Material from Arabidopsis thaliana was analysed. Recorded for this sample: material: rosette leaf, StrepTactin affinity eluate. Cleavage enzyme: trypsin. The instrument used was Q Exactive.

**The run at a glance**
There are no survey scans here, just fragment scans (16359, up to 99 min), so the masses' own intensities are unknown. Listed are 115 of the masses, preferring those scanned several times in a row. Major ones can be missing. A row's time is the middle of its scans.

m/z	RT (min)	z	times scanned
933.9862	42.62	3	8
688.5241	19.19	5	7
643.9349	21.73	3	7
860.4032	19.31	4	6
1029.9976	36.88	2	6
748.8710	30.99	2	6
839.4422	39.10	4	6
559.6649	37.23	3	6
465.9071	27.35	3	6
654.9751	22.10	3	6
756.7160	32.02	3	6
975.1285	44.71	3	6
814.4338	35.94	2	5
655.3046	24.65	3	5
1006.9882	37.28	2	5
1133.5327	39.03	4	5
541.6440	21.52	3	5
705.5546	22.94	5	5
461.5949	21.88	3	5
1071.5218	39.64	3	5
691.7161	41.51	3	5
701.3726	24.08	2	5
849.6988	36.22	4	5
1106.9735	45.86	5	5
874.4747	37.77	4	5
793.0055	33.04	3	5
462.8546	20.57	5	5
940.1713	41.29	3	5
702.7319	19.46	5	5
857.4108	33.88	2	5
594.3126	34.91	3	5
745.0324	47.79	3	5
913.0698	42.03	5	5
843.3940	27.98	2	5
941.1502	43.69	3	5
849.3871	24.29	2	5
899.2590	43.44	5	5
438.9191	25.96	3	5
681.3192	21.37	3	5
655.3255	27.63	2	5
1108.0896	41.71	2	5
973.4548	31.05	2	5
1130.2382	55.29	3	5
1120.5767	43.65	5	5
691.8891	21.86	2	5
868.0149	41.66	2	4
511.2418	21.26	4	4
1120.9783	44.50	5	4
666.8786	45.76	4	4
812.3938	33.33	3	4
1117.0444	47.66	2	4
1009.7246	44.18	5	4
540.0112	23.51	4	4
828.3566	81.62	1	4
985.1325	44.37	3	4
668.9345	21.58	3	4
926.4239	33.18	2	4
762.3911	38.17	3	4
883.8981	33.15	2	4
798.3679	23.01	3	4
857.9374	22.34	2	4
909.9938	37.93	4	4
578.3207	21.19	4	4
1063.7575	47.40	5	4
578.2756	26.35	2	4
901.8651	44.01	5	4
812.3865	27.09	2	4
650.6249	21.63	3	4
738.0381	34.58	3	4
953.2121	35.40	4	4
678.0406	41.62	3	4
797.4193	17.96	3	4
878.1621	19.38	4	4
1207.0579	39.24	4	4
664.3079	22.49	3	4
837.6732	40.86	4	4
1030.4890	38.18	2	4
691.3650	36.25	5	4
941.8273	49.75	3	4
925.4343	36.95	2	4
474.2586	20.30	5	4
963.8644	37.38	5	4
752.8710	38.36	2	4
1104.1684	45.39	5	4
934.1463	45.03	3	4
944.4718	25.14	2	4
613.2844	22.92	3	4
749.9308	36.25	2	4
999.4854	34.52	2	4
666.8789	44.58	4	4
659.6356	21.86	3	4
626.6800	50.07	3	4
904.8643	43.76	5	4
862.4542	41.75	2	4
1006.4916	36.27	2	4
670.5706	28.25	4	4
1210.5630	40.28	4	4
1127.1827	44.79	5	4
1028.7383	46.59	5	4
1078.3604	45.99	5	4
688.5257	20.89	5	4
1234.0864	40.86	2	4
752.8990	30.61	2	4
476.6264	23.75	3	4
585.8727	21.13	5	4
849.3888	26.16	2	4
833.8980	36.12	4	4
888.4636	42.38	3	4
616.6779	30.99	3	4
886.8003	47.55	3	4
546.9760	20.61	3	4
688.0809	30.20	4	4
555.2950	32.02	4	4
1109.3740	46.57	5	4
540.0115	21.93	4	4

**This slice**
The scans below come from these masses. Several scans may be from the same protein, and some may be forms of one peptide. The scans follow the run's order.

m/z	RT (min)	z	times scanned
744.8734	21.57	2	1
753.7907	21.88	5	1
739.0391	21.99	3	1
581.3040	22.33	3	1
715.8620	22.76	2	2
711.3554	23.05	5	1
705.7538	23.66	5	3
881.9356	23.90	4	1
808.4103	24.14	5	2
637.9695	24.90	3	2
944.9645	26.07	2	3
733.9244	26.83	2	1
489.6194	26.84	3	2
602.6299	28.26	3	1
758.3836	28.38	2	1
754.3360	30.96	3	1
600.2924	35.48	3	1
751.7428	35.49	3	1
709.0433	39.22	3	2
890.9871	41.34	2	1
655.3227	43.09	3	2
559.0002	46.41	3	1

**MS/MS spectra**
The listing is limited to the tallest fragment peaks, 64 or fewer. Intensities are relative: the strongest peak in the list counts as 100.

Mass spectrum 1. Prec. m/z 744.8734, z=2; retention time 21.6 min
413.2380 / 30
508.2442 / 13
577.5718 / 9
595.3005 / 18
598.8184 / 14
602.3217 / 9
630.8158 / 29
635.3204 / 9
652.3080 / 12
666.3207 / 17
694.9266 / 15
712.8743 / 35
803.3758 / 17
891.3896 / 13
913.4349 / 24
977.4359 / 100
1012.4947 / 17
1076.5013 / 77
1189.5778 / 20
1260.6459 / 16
Fragment assignments: 413.24 is b4+; 508.24 is y4+; 595.30 is y11++; 598.82 is y12-CH4SO++; 630.82 is y12++; 666.32 is y6+; 712.87 is precursor-CH4SO++; 803.38 is y7+; 913.43 is y9-CH4SO+; 977.44 is y9+; 1076.50 is y10+; 1189.58 is y11+; 1260.65 is y12+
Suggested sequence: DIALVSSHSAVM[+15.9949]DK, 0.99
Source protein: Flocculation protein (DUF1296) (At3g07660, Q0WUY5)

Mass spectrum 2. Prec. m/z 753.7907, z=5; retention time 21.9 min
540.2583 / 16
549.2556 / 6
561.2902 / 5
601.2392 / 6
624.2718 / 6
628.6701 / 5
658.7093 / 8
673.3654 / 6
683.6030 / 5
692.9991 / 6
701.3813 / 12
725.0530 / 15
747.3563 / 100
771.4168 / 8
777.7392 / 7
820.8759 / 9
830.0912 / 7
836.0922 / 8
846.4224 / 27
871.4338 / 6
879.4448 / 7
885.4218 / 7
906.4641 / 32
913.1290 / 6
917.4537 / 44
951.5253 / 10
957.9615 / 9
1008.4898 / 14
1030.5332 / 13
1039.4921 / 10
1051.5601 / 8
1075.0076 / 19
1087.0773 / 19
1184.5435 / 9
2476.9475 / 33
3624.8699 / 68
Fragment assignments: 549.26 is y5+; 701.38 is b19+++; 725.05 is b20+++; 747.36 is y7+; 846.42 is y8+; 917.45 is y9+; 1030.53 is y10+; 1051.56 is b19++; 1087.08 is b20++
Suggested sequence: IKEWKPKPVVNHNTTQGSGASSTGETLAVPTEASDK, 0.60
Source protein: Flocculation protein (DUF1296) (At3g07660, Q0WUY5), if the peptide is right

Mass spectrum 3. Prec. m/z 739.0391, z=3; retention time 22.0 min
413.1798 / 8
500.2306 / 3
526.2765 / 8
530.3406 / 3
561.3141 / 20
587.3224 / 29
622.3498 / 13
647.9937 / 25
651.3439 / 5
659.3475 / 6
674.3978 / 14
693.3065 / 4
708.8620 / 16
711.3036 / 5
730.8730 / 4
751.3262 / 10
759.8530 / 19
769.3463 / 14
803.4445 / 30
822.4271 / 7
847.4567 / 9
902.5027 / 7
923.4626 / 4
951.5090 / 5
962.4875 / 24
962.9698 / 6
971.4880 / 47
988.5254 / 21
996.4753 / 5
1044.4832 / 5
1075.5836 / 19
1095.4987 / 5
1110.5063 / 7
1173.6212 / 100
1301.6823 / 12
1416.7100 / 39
Fragment assignments: 413.18 is int PSNN; 561.31 is y4+; 587.32 is y10++; 647.99 is y18+++; 651.34 is y12++; 674.40 is y5+; 708.86 is y13++; 803.44 is y6+; 822.43 is y15++; 902.50 is y7+; 962.49 is y18-H2O++; 962.97 is y18-NH3++; 971.49 is y18++; 1173.62 is y10+; 1301.68 is y12+; 1416.71 is y13+
Suggested sequence: SSVPSNNIDGAPSSVELSK[+57.0215]NR, 0.35
Source protein: Flocculation protein (DUF1296) (At3g07660, Q0WUY5), if the peptide is right

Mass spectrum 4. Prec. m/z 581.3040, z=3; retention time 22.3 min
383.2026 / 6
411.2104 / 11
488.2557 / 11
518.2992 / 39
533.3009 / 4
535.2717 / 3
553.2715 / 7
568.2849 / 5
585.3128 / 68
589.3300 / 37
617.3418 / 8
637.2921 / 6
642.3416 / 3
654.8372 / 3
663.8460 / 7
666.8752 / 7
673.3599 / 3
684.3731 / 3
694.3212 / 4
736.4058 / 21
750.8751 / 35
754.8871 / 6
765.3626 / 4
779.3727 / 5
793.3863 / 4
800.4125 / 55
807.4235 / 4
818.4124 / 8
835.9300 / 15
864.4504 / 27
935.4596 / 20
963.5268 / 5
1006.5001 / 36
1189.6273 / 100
Fragment assignments: 518.30 is y6+; 535.27 is b6-H2O+; 553.27 is b6+; 568.28 is b12-H2O++; 589.33 is y7+; 654.84 is y14-H2O++; 663.85 is y14++; 736.41 is y8+; 750.88 is y16++; 779.37 is b8+; 800.41 is y17++; 807.42 is y9+; 835.93 is y18++; 864.45 is y10+; 935.46 is b10+; 963.53 is y11+; 1006.50 is b11+; 1189.63 is y13+
Suggested sequence: AAVSSHPEVGAFAGGVSAK, 0.99
Source protein: UV-B-induced protein At3g17800, chloroplastic (At3g17800, Q9LVJ0)

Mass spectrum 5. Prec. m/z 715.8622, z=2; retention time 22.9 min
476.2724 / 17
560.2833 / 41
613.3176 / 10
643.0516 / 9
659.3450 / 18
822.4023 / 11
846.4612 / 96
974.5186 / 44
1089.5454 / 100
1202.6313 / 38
Fragment assignments: 476.27 is y4+; 613.32 is int PSSVEL; 846.46 is y8+; 974.52 is y10+; 1089.55 is y11+; 1202.63 is y12+
Suggested sequence: NNIDGAPSSVELSK, 0.90
Source protein: Flocculation protein (DUF1296) (At3g07660, Q0WUY5)

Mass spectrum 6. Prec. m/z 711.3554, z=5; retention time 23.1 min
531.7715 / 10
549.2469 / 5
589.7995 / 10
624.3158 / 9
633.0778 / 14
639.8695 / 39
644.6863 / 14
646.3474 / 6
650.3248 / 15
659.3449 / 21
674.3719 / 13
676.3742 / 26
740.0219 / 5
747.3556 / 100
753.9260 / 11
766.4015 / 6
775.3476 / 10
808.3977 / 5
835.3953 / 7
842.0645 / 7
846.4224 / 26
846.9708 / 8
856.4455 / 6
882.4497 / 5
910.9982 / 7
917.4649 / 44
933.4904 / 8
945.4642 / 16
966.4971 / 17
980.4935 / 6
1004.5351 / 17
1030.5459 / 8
Fragment assignments: 549.25 is y5+; 650.32 is y13-H2O++; 747.36 is y7+; 846.42 is y8+; 917.46 is y9+; 1030.55 is y10+
Suggested sequence: EWKPKPVVN[+0.9840]HNTTRGSGASSTGETLAVPTEASDK, 0.25 or EWKPKPVVNHN[+0.9840]TTRGSGASSTGETLAVPTEASDK, 0.25 or EWKPKPVVNHNTTRGSGASSTGETLAVPTEASDK picked at isotope +1, 0.05
Source protein: a variant or close relative of Flocculation protein (DUF1296) (At3g07660, Q0WUY5), if the peptide is right

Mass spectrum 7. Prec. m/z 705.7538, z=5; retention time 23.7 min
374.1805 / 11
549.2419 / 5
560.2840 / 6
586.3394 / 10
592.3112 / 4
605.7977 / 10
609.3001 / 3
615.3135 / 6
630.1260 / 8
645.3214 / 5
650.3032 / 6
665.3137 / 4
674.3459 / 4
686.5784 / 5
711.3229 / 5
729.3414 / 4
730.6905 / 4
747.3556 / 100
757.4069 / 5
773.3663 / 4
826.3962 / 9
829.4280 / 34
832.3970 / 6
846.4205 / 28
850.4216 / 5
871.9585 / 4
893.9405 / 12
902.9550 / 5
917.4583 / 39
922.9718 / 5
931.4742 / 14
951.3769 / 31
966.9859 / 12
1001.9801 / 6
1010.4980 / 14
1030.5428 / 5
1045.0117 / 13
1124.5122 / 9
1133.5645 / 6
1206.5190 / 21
Fragment assignments: 374.18 is y7++; 650.30 is y6+; 729.34 is y7-H2O+; 747.36 is y7+; 832.40 is y17++; 846.42 is y8+; 850.42 is b15-H2O++; 893.94 is b16-H2O++; 902.96 is b16++; 917.46 is y9+; 931.47 is b17++; 966.99 is b18++; 1001.98 is b19-NH3++; 1010.50 is b19++; 1030.54 is y10+; 1045.01 is b20-H2O++
Suggested sequence: EWKPKPVVNHN[+0.9840]TTQGSGASSTGETLAVPTEASDK, 0.40 or EWKPKPVVN[+0.9840]HNTTQGSGASSTGETLAVPTEASDK, 0.35
Source protein: Flocculation protein (DUF1296) (At3g07660, Q0WUY5), if the peptide is right

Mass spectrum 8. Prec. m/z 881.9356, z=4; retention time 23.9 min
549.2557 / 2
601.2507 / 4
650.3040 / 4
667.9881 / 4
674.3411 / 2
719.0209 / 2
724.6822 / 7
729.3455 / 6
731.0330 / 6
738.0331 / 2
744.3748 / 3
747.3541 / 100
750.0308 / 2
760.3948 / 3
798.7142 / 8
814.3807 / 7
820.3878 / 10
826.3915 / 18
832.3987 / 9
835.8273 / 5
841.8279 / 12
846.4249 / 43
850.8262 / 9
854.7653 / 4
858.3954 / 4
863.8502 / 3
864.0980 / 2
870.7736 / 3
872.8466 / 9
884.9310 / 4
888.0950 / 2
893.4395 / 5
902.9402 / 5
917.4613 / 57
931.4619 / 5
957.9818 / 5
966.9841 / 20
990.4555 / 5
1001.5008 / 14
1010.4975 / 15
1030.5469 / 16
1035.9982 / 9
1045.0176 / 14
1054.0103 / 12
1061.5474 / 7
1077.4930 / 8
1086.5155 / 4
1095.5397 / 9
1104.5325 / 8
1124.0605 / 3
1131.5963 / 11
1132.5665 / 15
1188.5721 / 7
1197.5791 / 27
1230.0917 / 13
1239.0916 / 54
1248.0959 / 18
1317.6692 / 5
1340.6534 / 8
Fragment assignments: 549.26 is y5+; 601.25 is int PTEASD; 650.30 is y6+; 729.35 is y7-H2O+; 744.37 is y15-H2O++; 747.35 is y7+; 798.71 is b23+++; 832.40 is y17++; 846.42 is y8+; 902.94 is b16++; 917.46 is y9+; 931.46 is b17++; 957.98 is b18-H2O++; 966.98 is b18++; 1001.50 is b19-H2O++; 1010.50 is b19++; 1030.55 is y10+; 1045.02 is b20-H2O++; 1054.01 is b20++; 1095.54 is b21-H2O++; 1104.53 is b21++; 1124.06 is b22-H2O++; 1131.60 is y11+; 1132.57 is y33+++; 1188.57 is b23-H2O++; 1197.58 is b23++; 1239.09 is b24-H2O++; 1248.10 is b24++; 1317.67 is y13+
Suggested sequence: EWKPKPVVNHN[+0.9840]TTQGSGASSTGETLAVPTEASDK, 0.40 or EWKPKPVVN[+0.9840]HNTTQGSGASSTGETLAVPTEASDK, 0.35
Source protein: Flocculation protein (DUF1296) (At3g07660, Q0WUY5), if the peptide is right

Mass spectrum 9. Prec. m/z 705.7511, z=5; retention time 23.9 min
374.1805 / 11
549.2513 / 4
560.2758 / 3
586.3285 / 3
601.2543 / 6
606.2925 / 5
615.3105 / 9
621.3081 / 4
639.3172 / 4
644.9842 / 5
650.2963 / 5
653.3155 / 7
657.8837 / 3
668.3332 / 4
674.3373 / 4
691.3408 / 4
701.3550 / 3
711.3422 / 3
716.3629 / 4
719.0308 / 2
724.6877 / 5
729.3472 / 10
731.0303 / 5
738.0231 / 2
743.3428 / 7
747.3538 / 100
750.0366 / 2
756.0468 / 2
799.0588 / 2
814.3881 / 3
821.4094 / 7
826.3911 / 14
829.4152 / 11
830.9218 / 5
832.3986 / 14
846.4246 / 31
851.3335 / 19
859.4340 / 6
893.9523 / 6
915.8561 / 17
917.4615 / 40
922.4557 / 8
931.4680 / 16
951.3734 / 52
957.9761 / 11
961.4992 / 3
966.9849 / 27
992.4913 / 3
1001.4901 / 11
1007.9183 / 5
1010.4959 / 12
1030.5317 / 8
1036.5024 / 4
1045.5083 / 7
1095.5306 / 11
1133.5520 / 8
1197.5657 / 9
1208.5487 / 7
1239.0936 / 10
Fragment assignments: 374.18 is y7++; 549.25 is y5+; 621.31 is b17+++; 644.98 is b18+++; 650.30 is y6+; 716.36 is b12++; 729.35 is y7-H2O+; 747.35 is y7+; 830.92 is b14++; 832.40 is y17++; 846.42 is y8+; 859.43 is b15++; 893.95 is b16-H2O++; 917.46 is y9+; 922.46 is b17-H2O++; 931.47 is b17++; 957.98 is b18-H2O++; 966.98 is b18++; 1001.49 is b19-H2O++; 1010.50 is b19++; 1030.53 is y10+; 1045.51 is b20-NH3++; 1095.53 is b21-H2O++; 1197.57 is b23++; 1239.09 is b24-H2O++
Suggested sequence: EWKPKPVVN[+0.9840]HNTTQGSGASSTGETLAVPTEASDK, 0.40 or EWKPKPVVNHN[+0.9840]TTQGSGASSTGETLAVPTEASDK, 0.35
Source protein: Flocculation protein (DUF1296) (At3g07660, Q0WUY5), if the peptide is right

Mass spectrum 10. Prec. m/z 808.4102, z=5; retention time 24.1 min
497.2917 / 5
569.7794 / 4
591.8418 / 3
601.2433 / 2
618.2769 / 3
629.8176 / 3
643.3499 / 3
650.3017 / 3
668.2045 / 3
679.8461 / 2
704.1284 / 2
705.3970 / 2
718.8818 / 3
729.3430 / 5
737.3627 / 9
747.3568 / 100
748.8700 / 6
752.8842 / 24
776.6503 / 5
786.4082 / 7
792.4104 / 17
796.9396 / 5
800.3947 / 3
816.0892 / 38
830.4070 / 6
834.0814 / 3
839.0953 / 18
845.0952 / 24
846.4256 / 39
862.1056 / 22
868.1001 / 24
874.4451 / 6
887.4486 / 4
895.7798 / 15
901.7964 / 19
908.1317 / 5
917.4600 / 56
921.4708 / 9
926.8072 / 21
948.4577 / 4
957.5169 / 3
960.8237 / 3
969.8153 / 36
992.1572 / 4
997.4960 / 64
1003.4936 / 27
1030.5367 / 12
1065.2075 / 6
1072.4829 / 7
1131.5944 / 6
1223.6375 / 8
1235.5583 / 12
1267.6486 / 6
Fragment assignments: 591.84 is b11++; 643.35 is b7+; 650.30 is y6+; 729.34 is y7-H2O+; 747.36 is y7+; 792.41 is b23+++; 796.94 is b15++; 816.09 is b24+++; 845.10 is b25+++; 846.43 is y8+; 917.46 is y9+; 926.81 is b28+++; 957.52 is b9+; 969.82 is b29+++; 1003.49 is b30+++; 1030.54 is y10+; 1131.59 is y11+; 1223.64 is b24++
Suggested sequence: GAGSIKEWKPKPVVN[+0.9840]HNTTQGSGASSTGETLAVPTEASDK, 0.45 or GAGSIKEWKPKPVVNHN[+0.9840]TTQGSGASSTGETLAVPTEASDK, 0.30
Source protein: Flocculation protein (DUF1296) (At3g07660, Q0WUY5), if the peptide is right

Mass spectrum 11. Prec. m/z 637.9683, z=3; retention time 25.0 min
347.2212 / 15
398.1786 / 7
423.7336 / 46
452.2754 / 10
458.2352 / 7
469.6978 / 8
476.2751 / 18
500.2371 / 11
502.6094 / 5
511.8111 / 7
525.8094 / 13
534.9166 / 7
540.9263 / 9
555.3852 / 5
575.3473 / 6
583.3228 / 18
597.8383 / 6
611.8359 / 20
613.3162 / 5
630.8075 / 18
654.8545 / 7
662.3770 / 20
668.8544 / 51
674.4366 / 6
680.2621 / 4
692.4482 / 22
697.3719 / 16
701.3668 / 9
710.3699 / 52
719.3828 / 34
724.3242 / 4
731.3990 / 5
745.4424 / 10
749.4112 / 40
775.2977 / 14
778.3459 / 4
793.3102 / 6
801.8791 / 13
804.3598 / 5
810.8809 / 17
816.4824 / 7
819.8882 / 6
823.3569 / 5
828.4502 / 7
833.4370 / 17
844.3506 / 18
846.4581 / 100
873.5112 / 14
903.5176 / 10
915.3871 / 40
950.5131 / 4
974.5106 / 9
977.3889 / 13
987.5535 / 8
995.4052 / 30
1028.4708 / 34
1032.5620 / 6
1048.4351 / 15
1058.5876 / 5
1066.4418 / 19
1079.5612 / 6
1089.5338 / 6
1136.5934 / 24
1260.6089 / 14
Fragment assignments: no ion series assigned
Suggested sequence: no peptide assigned

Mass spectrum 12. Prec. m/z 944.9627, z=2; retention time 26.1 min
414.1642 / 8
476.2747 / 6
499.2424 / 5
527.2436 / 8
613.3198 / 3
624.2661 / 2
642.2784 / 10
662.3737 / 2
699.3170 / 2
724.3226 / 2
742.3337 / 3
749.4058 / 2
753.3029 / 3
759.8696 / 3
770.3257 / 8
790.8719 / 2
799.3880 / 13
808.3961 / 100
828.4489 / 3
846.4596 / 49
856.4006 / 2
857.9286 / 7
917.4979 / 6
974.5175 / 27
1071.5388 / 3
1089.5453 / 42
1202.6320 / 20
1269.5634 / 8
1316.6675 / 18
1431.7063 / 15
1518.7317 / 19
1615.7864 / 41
Against scan 5, the neutral mass is about 458.20 Da heavier. Recurring here: that scan's y4+, y8+, y10+, y11+ and y12+.
Fragment assignments: 414.16 is int PSN[+0.9840]N; 476.27 is y4+; 527.24 is int PSN[+0.9840]NI; 613.32 is int PSSVEL; 642.28 is int PSN[+0.9840]NID; 662.37 is y6+; 749.41 is y7+; 759.87 is y15++; 799.39 is y16-H2O++; 808.40 is y16++; 828.45 is y8-H2O+; 846.46 is y8+; 857.93 is y17++; 917.50 is y9+; 974.52 is y10+; 1071.54 is y11-H2O+; 1089.55 is y11+; 1202.63 is y12+; 1316.67 is y13+; 1431.71 is y14+; 1518.73 is y15+; 1615.79 is y16+
Suggested sequence: SSVPSN[+0.9840]NIDGAPSSVELSK, 0.95
Source protein: Flocculation protein (DUF1296) (At3g07660, Q0WUY5)

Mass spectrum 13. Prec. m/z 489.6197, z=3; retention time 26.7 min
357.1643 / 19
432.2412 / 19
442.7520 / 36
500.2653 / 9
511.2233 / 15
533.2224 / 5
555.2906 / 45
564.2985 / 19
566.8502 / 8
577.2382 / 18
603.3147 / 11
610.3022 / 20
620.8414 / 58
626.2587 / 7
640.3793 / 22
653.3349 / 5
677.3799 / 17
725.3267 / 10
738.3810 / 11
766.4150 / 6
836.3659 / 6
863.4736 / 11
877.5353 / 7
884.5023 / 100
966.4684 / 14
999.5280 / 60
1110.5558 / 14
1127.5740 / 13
Fragment assignments: 442.75 is y7++; 500.27 is y8++; 555.29 is y9-H2O++; 564.30 is y9++; 610.30 is int PFHEV; 620.84 is y10++; 640.38 is y5+; 677.38 is y11++; 884.50 is y7+; 999.53 is y8+; 1110.56 is y9-NH3+; 1127.57 is y9+
Suggested sequence: LLLQDPFHEVKK, 0.99
Source protein: Flocculation protein (DUF1296) (At3g07660, Q0WUY5)

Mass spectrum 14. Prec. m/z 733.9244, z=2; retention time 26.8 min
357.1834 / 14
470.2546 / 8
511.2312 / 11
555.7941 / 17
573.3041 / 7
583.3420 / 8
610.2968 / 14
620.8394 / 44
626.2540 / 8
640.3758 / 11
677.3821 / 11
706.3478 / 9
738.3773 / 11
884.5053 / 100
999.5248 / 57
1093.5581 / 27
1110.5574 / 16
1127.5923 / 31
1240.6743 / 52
Same neutral mass as scan 13, in a different charge state and at about the same time. Shared peaks include that scan's y5+, y7+, y8+, y9+, y10++ and y11++.
Fragment assignments: 511.23 is int PFHE; 583.34 is b5+; 610.30 is int PFHEV; 620.84 is y10++; 640.38 is y5+; 677.38 is y11++; 884.51 is y7+; 999.52 is y8+; 1093.56 is b9+; 1110.56 is y9-NH3+; 1127.59 is y9+; 1240.67 is y10+
Suggested sequence: LLLQDPFHEVKK, 0.99
Source protein: Flocculation protein (DUF1296) (At3g07660, Q0WUY5)

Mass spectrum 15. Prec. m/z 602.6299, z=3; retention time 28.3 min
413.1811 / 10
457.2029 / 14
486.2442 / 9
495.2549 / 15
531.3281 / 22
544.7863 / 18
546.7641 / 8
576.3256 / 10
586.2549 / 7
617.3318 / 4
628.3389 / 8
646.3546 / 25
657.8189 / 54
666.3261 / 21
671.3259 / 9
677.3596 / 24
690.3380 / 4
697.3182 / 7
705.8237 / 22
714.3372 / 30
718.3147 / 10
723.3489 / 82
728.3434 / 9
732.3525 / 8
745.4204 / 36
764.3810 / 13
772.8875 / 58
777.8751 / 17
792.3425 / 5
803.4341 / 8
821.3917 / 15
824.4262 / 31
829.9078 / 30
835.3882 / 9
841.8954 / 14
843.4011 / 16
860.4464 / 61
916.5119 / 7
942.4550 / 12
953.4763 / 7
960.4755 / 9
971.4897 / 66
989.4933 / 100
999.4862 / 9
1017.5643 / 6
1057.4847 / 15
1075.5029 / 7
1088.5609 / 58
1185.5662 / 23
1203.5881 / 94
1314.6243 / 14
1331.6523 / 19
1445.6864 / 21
Fragment assignments: 457.20 is int VNQD; 486.24 is y8-H2O++; 495.25 is y8++; 531.33 is y4+; 544.79 is y9++; 586.25 is b5-NH3+; 628.34 is y5-H2O+; 646.35 is y5+; 657.82 is y11-NH3++; 666.33 is y11++; 714.34 is y12-H2O++; 718.31 is b6+; 723.35 is y12++; 745.42 is y6+; 764.38 is y13-NH3++; 772.89 is y13++; 821.39 is b14-H2O++; 829.91 is y14++; 860.45 is y7+; 971.49 is y8-H2O+; 989.49 is y8+; 1088.56 is y9+; 1185.57 is y10-H2O+; 1203.59 is y10+; 1314.62 is y11-NH3+; 1331.65 is y11+; 1445.69 is y12+
Suggested sequence: FNVNQDVEDVDRIDK, 0.99
Source protein: NADH dehydrogenase [ubiquinone] 1 beta subcomplex subunit 9 (CIB22, Q945M1)

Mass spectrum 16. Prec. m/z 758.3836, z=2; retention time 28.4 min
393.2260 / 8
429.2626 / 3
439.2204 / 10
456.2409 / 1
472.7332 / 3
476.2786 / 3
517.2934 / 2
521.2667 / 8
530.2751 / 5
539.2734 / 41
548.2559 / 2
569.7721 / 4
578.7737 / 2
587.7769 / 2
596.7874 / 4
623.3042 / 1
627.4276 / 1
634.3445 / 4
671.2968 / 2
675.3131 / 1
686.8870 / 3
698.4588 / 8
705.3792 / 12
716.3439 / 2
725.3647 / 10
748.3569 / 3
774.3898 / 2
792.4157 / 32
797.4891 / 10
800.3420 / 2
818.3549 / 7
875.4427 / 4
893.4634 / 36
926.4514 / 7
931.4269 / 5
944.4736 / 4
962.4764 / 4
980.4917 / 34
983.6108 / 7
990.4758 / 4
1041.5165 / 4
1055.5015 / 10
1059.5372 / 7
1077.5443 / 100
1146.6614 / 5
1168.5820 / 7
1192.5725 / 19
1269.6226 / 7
Fragment assignments: 439.22 is b4+; 517.29 is y4+; 530.28 is y10-H2O++; 539.27 is y10++; 587.78 is y11-H2O++; 596.79 is y11++; 623.30 is b6+; 705.38 is y6+; 792.42 is y7+; 875.44 is y8-H2O+; 893.46 is y8+; 962.48 is y9-H2O+; 980.49 is y9+; 1059.54 is y10-H2O+; 1077.54 is y10+; 1192.57 is y11+
Suggested sequence: [-17.0265]-QVIDPSTSTSQEIK, 0.99
Source protein: Flocculation protein (DUF1296) (At3g07660, Q0WUY5)

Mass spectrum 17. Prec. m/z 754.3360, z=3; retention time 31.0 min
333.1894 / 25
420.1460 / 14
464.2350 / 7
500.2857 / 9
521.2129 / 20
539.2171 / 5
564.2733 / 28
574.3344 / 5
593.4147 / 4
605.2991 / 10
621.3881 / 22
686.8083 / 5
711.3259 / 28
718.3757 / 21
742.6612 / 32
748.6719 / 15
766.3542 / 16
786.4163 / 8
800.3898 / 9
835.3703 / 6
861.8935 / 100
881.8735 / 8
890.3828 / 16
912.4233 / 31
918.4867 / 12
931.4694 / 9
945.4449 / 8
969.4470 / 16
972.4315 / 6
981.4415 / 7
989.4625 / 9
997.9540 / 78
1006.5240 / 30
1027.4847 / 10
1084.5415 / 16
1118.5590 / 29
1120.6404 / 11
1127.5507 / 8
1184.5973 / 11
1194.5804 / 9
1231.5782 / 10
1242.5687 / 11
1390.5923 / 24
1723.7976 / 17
Fragment assignments: 333.19 is y2+; 464.24 is y3+; 521.21 is b5-H2O+; 539.22 is b5+; 564.27 is y8++; 711.33 is y17+++; 748.67 is precursor-NH3+++; 861.89 is y13++; 890.38 is b15-H2O++; 912.42 is y14++; 969.45 is y15++; 997.95 is y16++; 1127.55 is y8+; 1242.57 is y9+
Suggested sequence: EHGNTPGYYDGRYWTMWK, 0.90
Source protein: Ribulose bisphosphate carboxylase small subunit 2B, chloroplastic (RBCS-2B, P10797) (or a close relative)

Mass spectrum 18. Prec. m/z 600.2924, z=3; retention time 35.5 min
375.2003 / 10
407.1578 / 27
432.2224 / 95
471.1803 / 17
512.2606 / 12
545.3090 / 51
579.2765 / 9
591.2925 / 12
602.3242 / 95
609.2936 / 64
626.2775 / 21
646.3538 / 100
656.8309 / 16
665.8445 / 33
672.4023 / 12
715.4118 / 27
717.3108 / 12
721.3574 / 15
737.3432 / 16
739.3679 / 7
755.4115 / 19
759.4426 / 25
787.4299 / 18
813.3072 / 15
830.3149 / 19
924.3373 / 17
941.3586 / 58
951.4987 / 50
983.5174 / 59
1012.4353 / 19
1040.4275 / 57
Fragment assignments: 375.20 is y3+; 407.16 is b3+; 432.22 is y4+; 545.31 is y5+; 646.35 is y6+; 759.44 is y7+; 813.31 is b7+; 924.34 is b8-NH3+; 941.36 is b8+; 1012.44 is a9+; 1040.43 is b9+
Suggested sequence: NYELPDGQVITIGAER plus an aluminium ion in place of three protons (+23.958 Da), site not determined, 0.90
Source protein: Actin-7 (ACT7, P53492) (or a close relative)

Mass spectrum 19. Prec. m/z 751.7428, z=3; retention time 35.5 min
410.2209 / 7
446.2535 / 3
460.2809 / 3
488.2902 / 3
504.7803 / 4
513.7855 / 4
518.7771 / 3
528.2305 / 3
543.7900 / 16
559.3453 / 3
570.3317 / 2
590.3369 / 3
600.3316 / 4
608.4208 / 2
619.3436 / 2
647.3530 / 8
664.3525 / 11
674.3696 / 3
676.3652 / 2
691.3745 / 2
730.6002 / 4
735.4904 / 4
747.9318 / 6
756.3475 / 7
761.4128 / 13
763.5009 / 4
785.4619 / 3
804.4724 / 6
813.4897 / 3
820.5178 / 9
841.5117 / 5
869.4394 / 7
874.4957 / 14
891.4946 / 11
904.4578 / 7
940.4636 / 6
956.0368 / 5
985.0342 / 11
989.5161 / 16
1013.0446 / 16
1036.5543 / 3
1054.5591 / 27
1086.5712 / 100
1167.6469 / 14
Fragment assignments: 446.25 is b7++; 460.28 is y4+; 518.78 is b8-H2O++; 528.23 is int PDLSD; 543.79 is y10++; 559.35 is y5+; 590.34 is b4+; 600.33 is y11++; 674.37 is y6+; 691.37 is b5+; 761.41 is y7+; 804.47 is b6+; 874.50 is y8+; 891.49 is b7+; 989.52 is y9+; 1036.55 is b8-H2O+; 1054.56 is b8+; 1086.57 is y10+; 1167.65 is b9+
Suggested sequence: KK[+57.0215]FETLSYLPDLSDVELAK, 0.25 or K[+57.0215]KFETLSYLPDLSDVELAK, 0.20 or [+57.0215]-KKFETLSYLPDLSDVELAK, 0.15 or KKFE[+57.0215]TLSYLPDLSDVELAK, 0.10
Source protein: Ribulose bisphosphate carboxylase small subunit 2B, chloroplastic (RBCS-2B, P10797) (or a close relative), if the peptide is right

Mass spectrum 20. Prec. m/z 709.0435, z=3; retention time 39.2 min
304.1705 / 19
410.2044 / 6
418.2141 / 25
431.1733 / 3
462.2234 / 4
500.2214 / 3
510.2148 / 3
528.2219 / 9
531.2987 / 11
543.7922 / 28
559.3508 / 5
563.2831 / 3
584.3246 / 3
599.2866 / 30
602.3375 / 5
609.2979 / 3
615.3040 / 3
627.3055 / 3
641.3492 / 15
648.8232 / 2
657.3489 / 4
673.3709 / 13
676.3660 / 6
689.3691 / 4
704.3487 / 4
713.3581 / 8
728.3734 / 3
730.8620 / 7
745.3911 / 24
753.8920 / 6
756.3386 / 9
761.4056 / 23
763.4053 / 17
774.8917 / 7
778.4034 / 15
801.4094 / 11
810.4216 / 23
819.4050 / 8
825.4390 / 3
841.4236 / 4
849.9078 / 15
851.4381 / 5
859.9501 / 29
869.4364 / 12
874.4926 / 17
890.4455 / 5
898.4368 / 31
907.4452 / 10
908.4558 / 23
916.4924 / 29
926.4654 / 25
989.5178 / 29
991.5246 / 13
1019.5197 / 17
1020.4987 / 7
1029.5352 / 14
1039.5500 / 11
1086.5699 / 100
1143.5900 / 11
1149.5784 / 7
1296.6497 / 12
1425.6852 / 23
Fragment assignments: 543.79 is y10++; 559.35 is y5+; 563.28 is b4+; 627.31 is int PDLSDV; 657.35 is y6-NH3+; 676.37 is b5+; 745.39 is b6-H2O+; 761.41 is y7+; 763.41 is b6+; 774.89 is b13-H2O++; 874.49 is y8+; 908.46 is b7-H2O+; 926.47 is b7+; 989.52 is y9+; 1039.55 is b8+; 1086.57 is y10+
Suggested sequence: K[+57.0215]FETLSYLPDLSDVELAK, 0.30 or [+57.0215]-KFETLSYLPDLSDVELAK, 0.30 or KFE[+57.0215]TLSYLPDLSDVELAK, 0.15
Source protein: Ribulose bisphosphate carboxylase small subunit 2B, chloroplastic (RBCS-2B, P10797) (or a close relative), if the peptide is right

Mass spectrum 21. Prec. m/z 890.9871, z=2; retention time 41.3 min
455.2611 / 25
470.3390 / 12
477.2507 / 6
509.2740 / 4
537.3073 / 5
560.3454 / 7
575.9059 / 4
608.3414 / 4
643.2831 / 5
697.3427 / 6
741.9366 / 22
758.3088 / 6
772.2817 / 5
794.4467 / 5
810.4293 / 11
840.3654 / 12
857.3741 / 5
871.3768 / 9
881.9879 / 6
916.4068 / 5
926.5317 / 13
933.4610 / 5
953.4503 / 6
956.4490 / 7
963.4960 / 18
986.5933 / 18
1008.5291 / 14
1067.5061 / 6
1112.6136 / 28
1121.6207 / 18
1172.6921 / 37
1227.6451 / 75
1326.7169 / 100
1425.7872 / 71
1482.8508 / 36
Fragment assignments: 455.26 is b4+; 470.34 is y4+; 537.31 is b5-NH3+; 881.99 is precursor-H2O++; 926.53 is y8+; 953.45 is b8-NH3+; 1067.51 is b9-NH3+; 1112.61 is y9+; 1227.65 is y10+; 1326.72 is y11+; 1425.79 is y12+
Suggested sequence: NLQVVDWDNNLLPLK, 0.90
Source protein: Neprosin PEP catalytic domain-containing protein (AXX17_At5g49000, A0A178UBH7)
Probably mixed in: VPTPNVSVVDLVVQVSK, charge 2, m/z 890.52; its peaks: 509.27 is b5+; 560.35 is y5+; 608.34 is b6+; 794.45 is b8+; 986.59 is y9+; 1121.62 is b11+; 1172.69 is y11+

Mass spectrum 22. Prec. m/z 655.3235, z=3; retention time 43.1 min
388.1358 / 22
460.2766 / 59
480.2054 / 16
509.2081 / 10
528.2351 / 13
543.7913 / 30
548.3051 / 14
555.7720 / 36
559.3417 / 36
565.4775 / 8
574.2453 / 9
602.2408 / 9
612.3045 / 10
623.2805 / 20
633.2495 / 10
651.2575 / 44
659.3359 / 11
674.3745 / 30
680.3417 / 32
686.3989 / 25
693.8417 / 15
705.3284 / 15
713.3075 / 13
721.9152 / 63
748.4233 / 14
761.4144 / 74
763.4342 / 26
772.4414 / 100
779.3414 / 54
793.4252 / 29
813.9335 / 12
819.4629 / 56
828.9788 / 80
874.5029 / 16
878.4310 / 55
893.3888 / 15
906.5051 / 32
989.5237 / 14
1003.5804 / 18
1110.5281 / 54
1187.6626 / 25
Fragment assignments: 460.28 is y4+; 555.77 is y10++; 559.34 is y5+; 612.30 is y11++; 651.26 is int PD[+23.9581]LSDV; 674.37 is y6+; 693.84 is y12++; 761.41 is y7+; 874.50 is y8+; 1110.53 is y10+
Suggested sequence: FETLSYLPDLSDVELAK with an aluminium ion in place of three protons (+23.958 Da); the site is not settled, 0.90
Source protein: Ribulose bisphosphate carboxylase small subunit 2B, chloroplastic (RBCS-2B, P10797) (or a close relative)

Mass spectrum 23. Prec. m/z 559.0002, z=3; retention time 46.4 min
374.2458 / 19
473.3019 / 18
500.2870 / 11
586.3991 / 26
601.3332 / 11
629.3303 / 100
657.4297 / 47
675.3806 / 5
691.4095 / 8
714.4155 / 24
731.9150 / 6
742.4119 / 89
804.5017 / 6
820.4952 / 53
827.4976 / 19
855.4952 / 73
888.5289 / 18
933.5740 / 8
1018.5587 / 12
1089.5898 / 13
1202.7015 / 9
Fragment assignments: 374.25 is y3+; 473.30 is y4+; 500.29 is b4+; 586.40 is y5+; 601.33 is a5+; 629.33 is b5+; 657.43 is y6+; 714.42 is a6+; 742.41 is b6+; 820.50 is y7+; 827.50 is a7+; 855.50 is b7+; 933.57 is y8+; 1018.56 is b8+; 1089.59 is b9+; 1202.70 is b10+
Suggested sequence: RTLEEILYALVVQK, 0.99
Source protein: UV-B-induced protein At3g17800, chloroplastic (At3g17800, Q9LVJ0)

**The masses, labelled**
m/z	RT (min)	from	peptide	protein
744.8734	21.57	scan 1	DIALVSSHSAVM[+15.9949]DK	Flocculation protein (DUF1296) (Q0WUY5)
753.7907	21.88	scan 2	IKEWKPKPVVNHNTTQGSGASSTGETLAVPTEASDK (uncertain)	Flocculation protein (DUF1296) (Q0WUY5), if the peptide is right
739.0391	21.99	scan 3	SSVPSNNIDGAPSSVELSK[+57.0215]NR (only a guess)	Flocculation protein (DUF1296) (Q0WUY5), if the peptide is right
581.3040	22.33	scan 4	AAVSSHPEVGAFAGGVSAK	At3g17800
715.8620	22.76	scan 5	NNIDGAPSSVELSK	Flocculation protein (DUF1296) (Q0WUY5)
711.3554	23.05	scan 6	EWKPKPVVN[+0.9840]HNTTRGSGASSTGETLAVPTEASDK (only a guess)	a variant or close relative of Flocculation protein (DUF1296) (Q0WUY5), if the peptide is right
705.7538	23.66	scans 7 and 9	EWKPKPVVN[+0.9840]HNTTQGSGASSTGETLAVPTEASDK (only a guess)	Flocculation protein (DUF1296) (Q0WUY5), if the peptide is right
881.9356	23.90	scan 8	EWKPKPVVNHN[+0.9840]TTQGSGASSTGETLAVPTEASDK (only a guess)	Flocculation protein (DUF1296) (Q0WUY5), if the peptide is right
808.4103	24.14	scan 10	GAGSIKEWKPKPVVN[+0.9840]HNTTQGSGASSTGETLAVPTEASDK (only a guess)	Flocculation protein (DUF1296) (Q0WUY5), if the peptide is right
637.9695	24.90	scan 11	unassigned	-
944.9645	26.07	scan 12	SSVPSN[+0.9840]NIDGAPSSVELSK	Flocculation protein (DUF1296) (Q0WUY5)
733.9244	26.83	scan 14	LLLQDPFHEVKK	Flocculation protein (DUF1296) (Q0WUY5)
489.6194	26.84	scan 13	LLLQDPFHEVKK	Flocculation protein (DUF1296) (Q0WUY5)
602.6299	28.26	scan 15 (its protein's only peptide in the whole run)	FNVNQDVEDVDRIDK	CIB22 (rests on one peptide)
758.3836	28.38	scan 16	[-17.0265]-QVIDPSTSTSQEIK	Flocculation protein (DUF1296) (Q0WUY5)
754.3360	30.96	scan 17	EHGNTPGYYDGRYWTMWK	RBCS-2B (or a close relative)
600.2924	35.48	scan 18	NYELPDGQVITIGAER + an aluminium ion in place of three protons (+23.958 Da) (site open)	ACT7 (or a close relative)
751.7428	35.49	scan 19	KK[+57.0215]FETLSYLPDLSDVELAK (only a guess)	RBCS-2B (or a close relative), if the peptide is right
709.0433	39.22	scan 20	K[+57.0215]FETLSYLPDLSDVELAK (only a guess)	RBCS-2B (or a close relative), if the peptide is right
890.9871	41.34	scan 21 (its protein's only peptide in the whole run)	NLQVVDWDNNLLPLK	Neprosin PEP catalytic domain-containing protein (A0A178UBH7) (rests on one peptide)
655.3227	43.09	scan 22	FETLSYLPDLSDVELAK with an aluminium ion in place of three protons (+23.958 Da) (unlocalised)	RBCS-2B (or a close relative)
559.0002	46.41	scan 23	RTLEEILYALVVQK	At3g17800

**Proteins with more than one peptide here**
- Scans 1, 5, 12, 13, 14 and 16: 5 peptides of Flocculation protein (DUF1296) (At3g07660, Q0WUY5). These scans cover residues 52-63, 122-135, 138-151 and 181-199 of its 841 residues. Scans 2, 3, 6, 7, 8, 9 and 10 may belong here too.
- Scans 4 and 23: 2 peptides of UV-B-induced protein At3g17800, chloroplastic (At3g17800, Q9LVJ0). These scans cover residues 164-177 and 299-317 of its 421 residues.
- Scans 17 and 22: 2 peptides of Ribulose bisphosphate carboxylase small subunit 2B, chloroplastic (RBCS-2B, P10797). These scans cover residues 67-83 and 109-126 of its 181 residues. Each could also come from a close relative. Scans 19 and 20 may belong here too.